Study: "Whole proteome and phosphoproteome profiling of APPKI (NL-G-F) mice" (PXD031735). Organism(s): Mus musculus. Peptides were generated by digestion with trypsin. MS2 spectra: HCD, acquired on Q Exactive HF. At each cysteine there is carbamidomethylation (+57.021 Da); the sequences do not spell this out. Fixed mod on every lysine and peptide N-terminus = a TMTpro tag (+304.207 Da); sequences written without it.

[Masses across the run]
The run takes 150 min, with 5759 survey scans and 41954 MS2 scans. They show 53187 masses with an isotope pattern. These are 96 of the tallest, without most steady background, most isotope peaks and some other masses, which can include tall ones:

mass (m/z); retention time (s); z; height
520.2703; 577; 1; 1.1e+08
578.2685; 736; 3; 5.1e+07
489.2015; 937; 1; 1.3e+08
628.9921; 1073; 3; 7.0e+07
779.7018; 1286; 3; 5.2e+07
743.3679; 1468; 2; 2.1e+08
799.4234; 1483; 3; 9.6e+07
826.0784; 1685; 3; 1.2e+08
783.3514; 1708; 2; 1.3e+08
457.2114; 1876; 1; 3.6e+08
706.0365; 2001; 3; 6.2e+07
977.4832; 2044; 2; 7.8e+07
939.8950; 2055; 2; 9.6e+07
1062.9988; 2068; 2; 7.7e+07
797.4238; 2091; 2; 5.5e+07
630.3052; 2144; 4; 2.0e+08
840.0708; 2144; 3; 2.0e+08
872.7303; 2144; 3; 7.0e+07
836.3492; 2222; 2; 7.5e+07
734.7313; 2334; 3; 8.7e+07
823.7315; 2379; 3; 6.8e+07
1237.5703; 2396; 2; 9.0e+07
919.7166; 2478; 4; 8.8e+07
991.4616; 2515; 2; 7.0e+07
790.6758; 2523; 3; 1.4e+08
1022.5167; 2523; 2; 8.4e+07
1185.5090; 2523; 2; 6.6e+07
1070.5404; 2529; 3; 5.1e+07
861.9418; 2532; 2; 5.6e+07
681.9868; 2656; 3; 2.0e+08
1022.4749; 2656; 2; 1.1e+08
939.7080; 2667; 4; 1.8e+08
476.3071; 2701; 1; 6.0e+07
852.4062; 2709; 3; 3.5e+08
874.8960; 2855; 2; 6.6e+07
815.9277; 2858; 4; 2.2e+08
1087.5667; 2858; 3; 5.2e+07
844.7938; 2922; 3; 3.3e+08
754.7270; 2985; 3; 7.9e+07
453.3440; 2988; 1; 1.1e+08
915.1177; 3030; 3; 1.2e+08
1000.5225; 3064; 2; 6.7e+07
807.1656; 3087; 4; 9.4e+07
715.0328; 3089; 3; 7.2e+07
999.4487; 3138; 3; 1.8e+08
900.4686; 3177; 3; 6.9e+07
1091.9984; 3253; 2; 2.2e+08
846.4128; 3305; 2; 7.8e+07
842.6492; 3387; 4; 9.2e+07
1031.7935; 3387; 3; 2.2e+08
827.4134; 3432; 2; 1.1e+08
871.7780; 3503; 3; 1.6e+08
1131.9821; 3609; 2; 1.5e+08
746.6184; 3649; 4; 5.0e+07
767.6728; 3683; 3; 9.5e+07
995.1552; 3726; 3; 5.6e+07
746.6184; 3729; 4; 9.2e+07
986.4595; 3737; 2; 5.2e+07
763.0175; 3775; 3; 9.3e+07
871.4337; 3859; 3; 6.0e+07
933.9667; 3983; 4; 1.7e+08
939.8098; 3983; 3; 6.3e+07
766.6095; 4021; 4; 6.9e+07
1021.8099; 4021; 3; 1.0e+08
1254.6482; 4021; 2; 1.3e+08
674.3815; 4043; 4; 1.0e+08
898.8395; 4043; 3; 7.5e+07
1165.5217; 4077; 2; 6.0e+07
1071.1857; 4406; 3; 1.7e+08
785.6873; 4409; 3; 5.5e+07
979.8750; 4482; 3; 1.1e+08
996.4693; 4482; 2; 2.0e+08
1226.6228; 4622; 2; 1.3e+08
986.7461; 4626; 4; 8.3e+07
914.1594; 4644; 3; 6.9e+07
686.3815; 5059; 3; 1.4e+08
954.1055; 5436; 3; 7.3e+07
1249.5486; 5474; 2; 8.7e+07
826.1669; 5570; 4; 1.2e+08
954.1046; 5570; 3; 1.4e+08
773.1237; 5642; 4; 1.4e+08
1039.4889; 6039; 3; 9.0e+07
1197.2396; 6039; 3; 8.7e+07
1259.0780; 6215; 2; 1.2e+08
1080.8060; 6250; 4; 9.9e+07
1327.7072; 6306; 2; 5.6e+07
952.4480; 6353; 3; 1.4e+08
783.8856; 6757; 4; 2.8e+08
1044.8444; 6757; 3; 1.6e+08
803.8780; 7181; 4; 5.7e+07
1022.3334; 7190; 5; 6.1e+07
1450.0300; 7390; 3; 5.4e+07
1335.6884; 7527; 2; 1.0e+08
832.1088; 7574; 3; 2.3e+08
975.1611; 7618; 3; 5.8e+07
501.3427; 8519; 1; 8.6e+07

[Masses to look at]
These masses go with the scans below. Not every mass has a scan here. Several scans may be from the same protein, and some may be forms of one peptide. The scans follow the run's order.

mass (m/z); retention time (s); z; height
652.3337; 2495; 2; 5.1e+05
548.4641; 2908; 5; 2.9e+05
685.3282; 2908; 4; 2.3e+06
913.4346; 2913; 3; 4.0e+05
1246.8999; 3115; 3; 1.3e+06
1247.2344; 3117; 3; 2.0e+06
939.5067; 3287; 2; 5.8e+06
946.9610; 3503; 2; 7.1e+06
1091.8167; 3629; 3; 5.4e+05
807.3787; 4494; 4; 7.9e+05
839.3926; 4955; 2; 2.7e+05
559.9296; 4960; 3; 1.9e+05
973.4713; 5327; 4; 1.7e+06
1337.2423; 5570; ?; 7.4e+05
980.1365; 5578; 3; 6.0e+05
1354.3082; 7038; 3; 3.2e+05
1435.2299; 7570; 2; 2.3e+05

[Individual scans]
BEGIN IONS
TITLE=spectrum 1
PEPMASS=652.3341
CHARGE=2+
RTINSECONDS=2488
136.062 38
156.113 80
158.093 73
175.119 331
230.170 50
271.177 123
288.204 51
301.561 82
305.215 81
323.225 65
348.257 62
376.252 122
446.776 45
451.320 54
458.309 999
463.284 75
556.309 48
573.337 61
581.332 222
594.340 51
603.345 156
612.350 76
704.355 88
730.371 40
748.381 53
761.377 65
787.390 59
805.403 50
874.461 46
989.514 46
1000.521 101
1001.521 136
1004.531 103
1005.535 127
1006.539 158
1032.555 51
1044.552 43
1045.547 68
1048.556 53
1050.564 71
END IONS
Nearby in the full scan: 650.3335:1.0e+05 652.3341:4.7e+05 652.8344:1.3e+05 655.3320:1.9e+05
Match: AST(+79.97)SDGILR (low, 50%) / ASTS(+79.97)DGILR (low, 45%)
The peaks do not settle the modification site.
Protein: Rho-related BTB domain-containing protein 2 (Rhobtb2, Q91V93)
Fragment matches (first sequence): 158.093 -> y(1)-NH3 | 175.119 -> y(1) | 271.177 -> y(2)-NH3 | 288.204 -> y(2) | 305.215 -> cleaved tag | 348.257 -> a(1) | 376.252 -> b(1) | 458.309 -> y(4) | 463.284 -> b(2) | 556.309 -> y(5)-NH3 | 573.337 -> y(5) | 603.345 -> parent-H3PO4++ | 748.381 -> b(5)-H3PO4 | 805.403 -> b(6)-H3PO4

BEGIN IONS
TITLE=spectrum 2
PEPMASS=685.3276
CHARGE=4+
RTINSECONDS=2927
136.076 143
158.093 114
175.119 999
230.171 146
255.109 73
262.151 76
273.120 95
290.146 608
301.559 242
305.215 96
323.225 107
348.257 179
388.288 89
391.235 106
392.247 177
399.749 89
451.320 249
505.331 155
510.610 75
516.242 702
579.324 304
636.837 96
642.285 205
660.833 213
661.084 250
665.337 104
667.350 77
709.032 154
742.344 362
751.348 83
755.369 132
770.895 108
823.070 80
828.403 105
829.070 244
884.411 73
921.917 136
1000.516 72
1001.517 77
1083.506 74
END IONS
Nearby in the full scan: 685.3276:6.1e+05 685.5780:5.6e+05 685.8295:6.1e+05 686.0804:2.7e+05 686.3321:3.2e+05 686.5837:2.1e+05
Match: SLHRPFDDREAQELGS(+79.97)PEDR (high, 99%)
Protein: Rho guanine nucleotide exchange factor 2 (Arhgef2, Q60875)
Fragment matches: 158.093 -> y(1)-NH3 | 175.119 -> y(1) | 273.120 -> y(2)-NH3 | 290.146 -> y(2) | 305.215 -> cleaved tag | 391.235 -> b(4)-NH3++ | 392.247 -> b(1) | 399.749 -> b(4)++ | 505.331 -> b(2) | 516.242 -> y(4) | 579.324 -> b(7)++ | 636.837 -> b(8)++ | 642.285 -> y(6)-H3PO4 | 660.833 -> parent-H3PO4++++ | 661.084 -> parent-H3PO4++++ iso1 | 742.344 -> y(13)-H3PO4++ | 755.369 -> y(7)-H3PO4 | 770.895 -> b(10)-NH3++ | 884.411 -> y(8)-H3PO4 | 921.917 -> y(16)-H3PO4++ | 1083.506 -> y(10)-H3PO4

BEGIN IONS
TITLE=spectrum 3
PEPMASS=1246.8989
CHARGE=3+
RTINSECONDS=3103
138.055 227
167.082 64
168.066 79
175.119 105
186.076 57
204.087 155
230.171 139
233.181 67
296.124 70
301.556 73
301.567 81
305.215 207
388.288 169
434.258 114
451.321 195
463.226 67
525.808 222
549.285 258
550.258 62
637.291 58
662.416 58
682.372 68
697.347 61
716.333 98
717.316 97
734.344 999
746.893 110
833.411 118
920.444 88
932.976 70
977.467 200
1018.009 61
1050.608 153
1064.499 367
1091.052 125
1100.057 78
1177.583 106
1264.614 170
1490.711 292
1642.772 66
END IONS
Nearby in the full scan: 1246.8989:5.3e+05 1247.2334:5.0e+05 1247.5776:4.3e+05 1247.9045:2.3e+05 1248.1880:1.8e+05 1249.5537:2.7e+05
Match: EDKS(+79.97)PSEESTTTTS(+79.97)PESISGSVPSSGSSGR (low, 60%) / EDKS(+79.97)PSEES(+79.97)TTTTSPESISGSVPSSGSSGR (very low, 10%) / EDKS(+79.97)PSEESTTT(+79.97)TSPESISGSVPSSGSSGR (very low, 5%) / EDKS(+79.97)PSEEST(+79.97)TTTSPESISGSVPSSGSSGR (very low, 5%)
The peaks do not settle the modification site.
Protein: UV excision repair protein RAD23 homolog A (Rad23a, P54726)
Fragment matches (first sequence): 175.119 -> y(1) | 305.215 -> cleaved tag | 434.258 -> b(1) | 463.226 -> y(5) | 525.808 -> b(4)-H3PO4++ | 549.285 -> b(2) | 550.258 -> y(6) | 637.291 -> y(7) | 682.372 -> b(7)-H3PO4++ | 716.333 -> y(8)-H2O | 717.316 -> y(8)-NH3 | 734.344 -> y(8) | 746.893 -> b(8)-H3PO4++ | 833.411 -> y(9) | 920.444 -> y(10) | 977.467 -> y(11) | 1050.608 -> b(4)-H3PO4 | 1064.499 -> y(12) | 1177.583 -> y(13) | 1264.614 -> y(14) | 1490.711 -> y(16)

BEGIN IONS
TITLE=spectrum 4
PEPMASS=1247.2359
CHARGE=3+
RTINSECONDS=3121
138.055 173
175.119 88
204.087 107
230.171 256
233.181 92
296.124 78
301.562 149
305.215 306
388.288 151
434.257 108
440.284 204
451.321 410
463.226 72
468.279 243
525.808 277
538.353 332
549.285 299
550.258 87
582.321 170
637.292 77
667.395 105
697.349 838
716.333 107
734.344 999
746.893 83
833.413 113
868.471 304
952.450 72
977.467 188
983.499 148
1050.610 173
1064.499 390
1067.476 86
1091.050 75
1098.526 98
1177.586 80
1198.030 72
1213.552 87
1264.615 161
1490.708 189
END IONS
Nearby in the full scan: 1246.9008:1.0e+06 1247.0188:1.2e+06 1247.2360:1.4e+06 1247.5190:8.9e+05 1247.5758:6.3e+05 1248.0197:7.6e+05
Match: EDKS(+79.97)PSEESTTTTS(+79.97)PESISGSVPSSGSSGR via the M+1 peak (low, 55%) / EDKS(+79.97)PSEES(+79.97)TTTTSPESISGSVPSSGSSGR via the M+1 peak (very low, 10%) / EDKS(+79.97)PSEESTT(+79.97)TTSPESISGSVPSSGSSGR via the M+1 peak (very low, 5%) / EDKS(+79.97)PSEESTTT(+79.97)TSPESISGSVPSSGSSGR via the M+1 peak (very low, 5%)
The peaks do not settle the modification site.
Protein: UV excision repair protein RAD23 homolog A (Rad23a, P54726), if the peptide is right
Fragment matches (first sequence): 175.119 -> y(1) | 305.215 -> cleaved tag | 434.257 -> b(1) | 463.226 -> y(5) | 525.808 -> b(4)-H3PO4++ | 549.285 -> b(2) | 550.258 -> y(6) | 637.292 -> y(7) | 716.333 -> y(8)-H2O | 734.344 -> y(8) | 746.893 -> b(8)-H3PO4++ | 833.413 -> y(9) | 977.467 -> y(11) | 1050.610 -> b(4)-H3PO4 | 1064.499 -> y(12) | 1177.586 -> y(13) | 1264.615 -> y(14) | 1490.708 -> y(16)

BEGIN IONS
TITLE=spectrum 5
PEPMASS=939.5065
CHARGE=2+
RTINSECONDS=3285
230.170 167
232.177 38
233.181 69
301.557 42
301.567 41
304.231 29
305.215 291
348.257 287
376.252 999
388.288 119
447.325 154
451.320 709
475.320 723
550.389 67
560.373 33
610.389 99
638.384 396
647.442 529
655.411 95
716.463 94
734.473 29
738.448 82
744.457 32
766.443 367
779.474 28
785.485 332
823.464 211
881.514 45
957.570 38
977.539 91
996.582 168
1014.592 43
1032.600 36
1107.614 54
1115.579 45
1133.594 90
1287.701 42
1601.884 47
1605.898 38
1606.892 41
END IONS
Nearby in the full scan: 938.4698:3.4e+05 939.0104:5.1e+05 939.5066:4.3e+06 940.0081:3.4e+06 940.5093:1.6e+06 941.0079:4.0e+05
Match: AVYQGPGSS(+79.97)PVK (low, 55%) / AVYQGPGS(+79.97)SPVK (low, 45%)
The peaks do not settle the modification site.
Protein: Catechol O-methyltransferase (Comt, O88587)
Fragment matches (first sequence): 305.215 -> cleaved tag | 348.257 -> a(1) | 376.252 -> b(1) | 447.325 -> a(2) | 451.320 -> y(1) | 475.320 -> b(2) | 550.389 -> y(2) | 610.389 -> a(3) | 638.384 -> b(3) | 647.442 -> y(3) | 716.463 -> y(4)-H3PO4 | 738.448 -> a(4) | 766.443 -> b(4) | 823.464 -> b(5) | 957.570 -> y(7)-H3PO4 | 977.539 -> b(7) | 1014.592 -> y(8)-H3PO4 | 1133.594 -> b(9)-H3PO4

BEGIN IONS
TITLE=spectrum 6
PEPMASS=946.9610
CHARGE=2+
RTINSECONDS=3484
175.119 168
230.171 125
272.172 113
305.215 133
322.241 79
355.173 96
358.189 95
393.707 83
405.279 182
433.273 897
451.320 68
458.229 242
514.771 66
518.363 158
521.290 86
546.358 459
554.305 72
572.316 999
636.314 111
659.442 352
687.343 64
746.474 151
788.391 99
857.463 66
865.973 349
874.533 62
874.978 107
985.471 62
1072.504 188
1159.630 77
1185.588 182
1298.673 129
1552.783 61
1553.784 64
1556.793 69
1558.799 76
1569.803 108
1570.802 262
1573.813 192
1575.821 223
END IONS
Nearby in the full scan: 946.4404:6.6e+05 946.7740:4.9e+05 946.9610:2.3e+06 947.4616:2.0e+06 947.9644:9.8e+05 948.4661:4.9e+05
Match: QILSQS(+79.97)TDSLNM(+15.99)R (low, 60%) / QILSQST(+79.97)DSLNM(+15.99)R (low, 40%)
The peaks do not settle the modification site.
Protein: Rho guanine nucleotide exchange factor 2 (Arhgef2, Q60875)
Fragment matches (first sequence): 175.119 -> y(1) | 305.215 -> cleaved tag | 405.279 -> a(1) | 433.273 -> b(1) | 518.363 -> a(2) | 546.358 -> b(2) | 572.316 -> y(5)-CH4SO | 636.314 -> y(5) | 659.442 -> b(3) | 687.343 -> y(6)-CH4SO | 746.474 -> b(4) | 788.391 -> y(7)-CH4SO | 874.533 -> b(5) | 1159.630 -> b(8)-H3PO4

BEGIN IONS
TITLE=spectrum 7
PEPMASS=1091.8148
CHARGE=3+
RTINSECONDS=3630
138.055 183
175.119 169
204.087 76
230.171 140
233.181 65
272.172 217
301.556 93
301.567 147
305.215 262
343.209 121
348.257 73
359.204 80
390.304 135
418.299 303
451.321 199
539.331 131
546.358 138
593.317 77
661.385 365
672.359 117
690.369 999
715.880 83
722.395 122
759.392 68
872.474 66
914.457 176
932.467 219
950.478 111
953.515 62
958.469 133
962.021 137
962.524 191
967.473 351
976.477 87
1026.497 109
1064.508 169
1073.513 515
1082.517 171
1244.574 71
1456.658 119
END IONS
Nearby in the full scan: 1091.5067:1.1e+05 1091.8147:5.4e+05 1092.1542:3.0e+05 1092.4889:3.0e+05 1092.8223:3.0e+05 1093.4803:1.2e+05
Match: LQDSS(+79.97)DPDTGSEEEVSSRLS(+79.97)PPHSPR (low, 50%) / LQDS(+79.97)SDPDTGSEEEVSSRLS(+79.97)PPHSPR (low, 45%)
The peaks do not settle the modification site.
Protein: Rho guanine nucleotide exchange factor 2 (Arhgef2, Q60875)
Fragment matches (first sequence): 175.119 -> y(1) | 272.172 -> y(2) | 305.215 -> cleaved tag | 359.204 -> y(3) | 390.304 -> a(1) | 418.299 -> b(1) | 546.358 -> b(2) | 593.317 -> y(5) | 661.385 -> b(3) | 672.359 -> y(6)-H2O | 690.369 -> y(6) | 715.880 -> y(13)-H3PO4++ | 759.392 -> y(7)-H3PO4 | 872.474 -> y(8)-H3PO4 | 932.467 -> b(6)-H3PO4 | 967.473 -> y(18)-H3PO4++ | 1073.513 -> y(20)-H3PO4++

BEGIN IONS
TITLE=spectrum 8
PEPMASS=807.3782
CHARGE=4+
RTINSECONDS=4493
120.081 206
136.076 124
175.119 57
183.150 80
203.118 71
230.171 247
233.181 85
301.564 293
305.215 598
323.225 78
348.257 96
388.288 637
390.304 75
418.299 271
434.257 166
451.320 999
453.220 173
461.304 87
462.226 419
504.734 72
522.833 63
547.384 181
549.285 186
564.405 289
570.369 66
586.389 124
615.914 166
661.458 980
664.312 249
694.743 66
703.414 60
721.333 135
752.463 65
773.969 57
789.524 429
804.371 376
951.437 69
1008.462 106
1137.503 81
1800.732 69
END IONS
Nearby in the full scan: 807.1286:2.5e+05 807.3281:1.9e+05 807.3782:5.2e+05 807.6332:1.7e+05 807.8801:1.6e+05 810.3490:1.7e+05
Match: EDDGT(+79.97)FGEYS(+79.97)DAEDHKPLK via the M+1 peak (low, 60%) / EDDGT(+79.97)FGEY(+79.97)SDAEDHKPLK via the M+1 peak (very low, 35%)
The peaks do not settle the modification site.
Protein: Neuronal cell adhesion molecule (Nrcam, Q810U4)
Fragment matches (first sequence): 120.081 -> F immonium | 136.076 -> Y immonium | 305.215 -> cleaved tag | 434.257 -> b(1) | 451.320 -> y(1) | 547.384 -> y(4)++ | 549.285 -> b(2) | 564.405 -> y(2) | 570.369 -> int HK | 615.914 -> y(5)++ | 661.458 -> y(3) | 664.312 -> b(3) | 721.333 -> b(4) | 804.371 -> b(5)-H3PO4 | 951.437 -> b(6)-H3PO4 | 1008.462 -> b(7)-H3PO4 | 1137.503 -> b(8)-H3PO4

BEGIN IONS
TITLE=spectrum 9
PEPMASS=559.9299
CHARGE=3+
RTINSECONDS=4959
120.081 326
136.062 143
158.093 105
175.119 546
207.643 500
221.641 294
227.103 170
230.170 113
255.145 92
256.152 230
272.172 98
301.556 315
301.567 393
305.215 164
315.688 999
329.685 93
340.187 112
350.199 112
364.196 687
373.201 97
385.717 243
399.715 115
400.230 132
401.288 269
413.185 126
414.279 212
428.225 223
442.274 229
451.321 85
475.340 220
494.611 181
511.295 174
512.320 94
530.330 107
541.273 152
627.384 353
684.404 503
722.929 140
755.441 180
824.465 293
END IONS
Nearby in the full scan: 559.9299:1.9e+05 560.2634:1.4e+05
Match: HS(+79.97)FS(+79.97)AGPELLR (high, 99%)
Protein: Brefeldin A-inhibited guanine nucleotide-exchange protein 3 (Arfgef3, Q3UGY8)
Fragment matches: 120.081 -> F immonium | 158.093 -> y(1)-NH3 | 175.119 -> y(1) | 221.641 -> b(1)++ | 227.103 -> int PE | 256.152 -> b(2)-H3PO4++ | 305.215 -> cleaved tag | 329.685 -> b(3)-H3PO4++ | 340.187 -> int PEL | 401.288 -> y(3) | 413.185 -> b(4)-H3PO4++ | 414.279 -> a(1) | 442.274 -> b(1) | 511.295 -> b(2)-H3PO4 | 512.320 -> y(4)-H2O | 530.330 -> y(4) | 627.384 -> y(5) | 684.404 -> y(6) | 755.441 -> y(7) | 824.465 -> y(8)-H3PO4

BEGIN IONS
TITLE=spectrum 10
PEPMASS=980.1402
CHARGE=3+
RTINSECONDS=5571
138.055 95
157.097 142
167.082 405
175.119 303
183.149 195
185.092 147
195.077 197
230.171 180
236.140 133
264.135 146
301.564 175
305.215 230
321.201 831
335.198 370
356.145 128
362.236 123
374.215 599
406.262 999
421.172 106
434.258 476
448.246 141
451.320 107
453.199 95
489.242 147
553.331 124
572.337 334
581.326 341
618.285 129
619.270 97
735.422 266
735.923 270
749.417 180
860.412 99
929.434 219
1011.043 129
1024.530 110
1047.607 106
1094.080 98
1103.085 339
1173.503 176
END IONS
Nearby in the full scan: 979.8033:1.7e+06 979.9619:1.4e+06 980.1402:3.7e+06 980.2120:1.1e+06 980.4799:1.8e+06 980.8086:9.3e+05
Match: EFPALEQKDEDS(+79.97)LEEDAQR via the M+1 peak (high, 98%)
Protein: NAC-alpha domain-containing protein 1 (Nacad, Q5SWP3)
Fragment matches: 175.119 -> y(1) | 305.215 -> cleaved tag | 374.215 -> y(3) | 406.262 -> a(1) | 434.258 -> b(1) | 489.242 -> y(4) | 553.331 -> a(2) | 581.326 -> b(2) | 618.285 -> y(5) | 749.417 -> b(4) | 860.412 -> y(7) | 929.434 -> y(8)-H3PO4 | 1173.503 -> y(10)-H3PO4

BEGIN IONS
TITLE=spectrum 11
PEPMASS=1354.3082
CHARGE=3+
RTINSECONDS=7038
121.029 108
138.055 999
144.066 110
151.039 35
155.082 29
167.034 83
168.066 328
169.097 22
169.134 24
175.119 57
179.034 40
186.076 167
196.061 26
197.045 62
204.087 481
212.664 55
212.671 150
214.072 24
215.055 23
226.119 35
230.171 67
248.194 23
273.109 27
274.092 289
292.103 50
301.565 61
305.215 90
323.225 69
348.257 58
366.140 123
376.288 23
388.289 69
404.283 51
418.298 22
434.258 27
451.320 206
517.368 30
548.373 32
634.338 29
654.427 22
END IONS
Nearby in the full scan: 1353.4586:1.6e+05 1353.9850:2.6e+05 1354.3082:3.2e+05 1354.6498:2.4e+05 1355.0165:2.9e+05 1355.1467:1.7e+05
Match: unidentified

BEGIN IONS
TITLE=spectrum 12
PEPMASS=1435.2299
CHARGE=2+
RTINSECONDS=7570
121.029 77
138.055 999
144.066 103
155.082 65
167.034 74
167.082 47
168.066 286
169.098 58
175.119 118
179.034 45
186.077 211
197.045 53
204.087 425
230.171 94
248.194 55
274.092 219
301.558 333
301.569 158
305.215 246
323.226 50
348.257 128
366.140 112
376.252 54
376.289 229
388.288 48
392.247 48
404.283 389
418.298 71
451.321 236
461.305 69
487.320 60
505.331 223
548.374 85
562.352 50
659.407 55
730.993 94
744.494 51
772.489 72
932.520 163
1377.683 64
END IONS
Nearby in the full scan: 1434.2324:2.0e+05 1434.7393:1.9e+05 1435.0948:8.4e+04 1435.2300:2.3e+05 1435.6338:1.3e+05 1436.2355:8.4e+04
Match: VTPGILNLS(+79.97)PDNSAGDLLTTSQNR via the M+2 peak (low, 60%) / VTPGILNLS(+79.97)PDN(+0.98)SAGDLLTTSQNR via the M+1 peak (very low, 10%) / VTPGILNLSPDNS(+79.97)AGDLLTTSQNR via the M+2 peak (very low, 10%)
Protein: NAC-alpha domain-containing protein 1 (Nacad, Q5SWP3)
Fragment matches (first sequence): 175.119 -> y(1) | 305.215 -> cleaved tag | 376.289 -> a(1) | 404.283 -> b(1) | 487.320 -> b(2)-H2O | 505.331 -> b(2) | 659.407 -> b(4) | 744.494 -> a(5) | 772.489 -> b(5) | 932.520 -> y(8)

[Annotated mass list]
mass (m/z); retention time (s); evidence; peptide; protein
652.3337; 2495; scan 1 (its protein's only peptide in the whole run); AST(+79.97)SDGILR (site uncertain); Rhobtb2 (rests on one peptide)
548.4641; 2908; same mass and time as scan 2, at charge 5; SLHRPFDDREAQELGS(+79.97)PEDR; Arhgef2
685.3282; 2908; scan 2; SLHRPFDDREAQELGS(+79.97)PEDR; Arhgef2
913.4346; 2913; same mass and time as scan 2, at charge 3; SLHRPFDDREAQELGS(+79.97)PEDR; Arhgef2
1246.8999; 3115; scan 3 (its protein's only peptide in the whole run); EDKS(+79.97)PSEESTTTTS(+79.97)PESISGSVPSSGSSGR (site uncertain); Rad23a (rests on one peptide)
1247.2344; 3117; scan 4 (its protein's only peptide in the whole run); EDKS(+79.97)PSEESTTTTS(+79.97)PESISGSVPSSGSSGR via the M+1 peak (uncertain); Rad23a, if the peptide is right (rests on one peptide)
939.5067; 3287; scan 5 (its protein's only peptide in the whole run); AVYQGPGSS(+79.97)PVK (site uncertain); Comt (rests on one peptide)
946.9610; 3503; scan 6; QILSQS(+79.97)TDSLNM(+15.99)R (site uncertain); Arhgef2
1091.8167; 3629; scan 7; LQDSS(+79.97)DPDTGSEEEVSSRLS(+79.97)PPHSPR (site uncertain); Arhgef2
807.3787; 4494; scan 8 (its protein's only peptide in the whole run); EDDGT(+79.97)FGEYS(+79.97)DAEDHKPLK via the M+1 peak (site uncertain); Nrcam (rests on one peptide)
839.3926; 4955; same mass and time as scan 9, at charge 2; HS(+79.97)FS(+79.97)AGPELLR; Arfgef3
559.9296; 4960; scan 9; HS(+79.97)FS(+79.97)AGPELLR; Arfgef3
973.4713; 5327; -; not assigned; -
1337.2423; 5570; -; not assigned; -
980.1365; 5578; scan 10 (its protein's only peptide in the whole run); EFPALEQKDEDS(+79.97)LEEDAQR via the M+1 peak; Nacad (rests on one peptide)
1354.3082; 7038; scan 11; not assigned; -
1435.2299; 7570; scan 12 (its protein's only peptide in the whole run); VTPGILNLS(+79.97)PDNSAGDLLTTSQNR via the M+2 peak (modification uncertain); Nacad (rests on one peptide)

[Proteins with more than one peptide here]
- Scans 2, 6 and 7: 3 peptides of Rho guanine nucleotide exchange factor 2 (Arhgef2, Q60875). These scans cover residues 169-181 and 916-961 of its 985 residues.
- Scans 10 and 12: 2 peptides of NAC-alpha domain-containing protein 1 (Nacad, Q5SWP3). These scans cover residues 1117-1140 and 1257-1275 of its 1504 residues.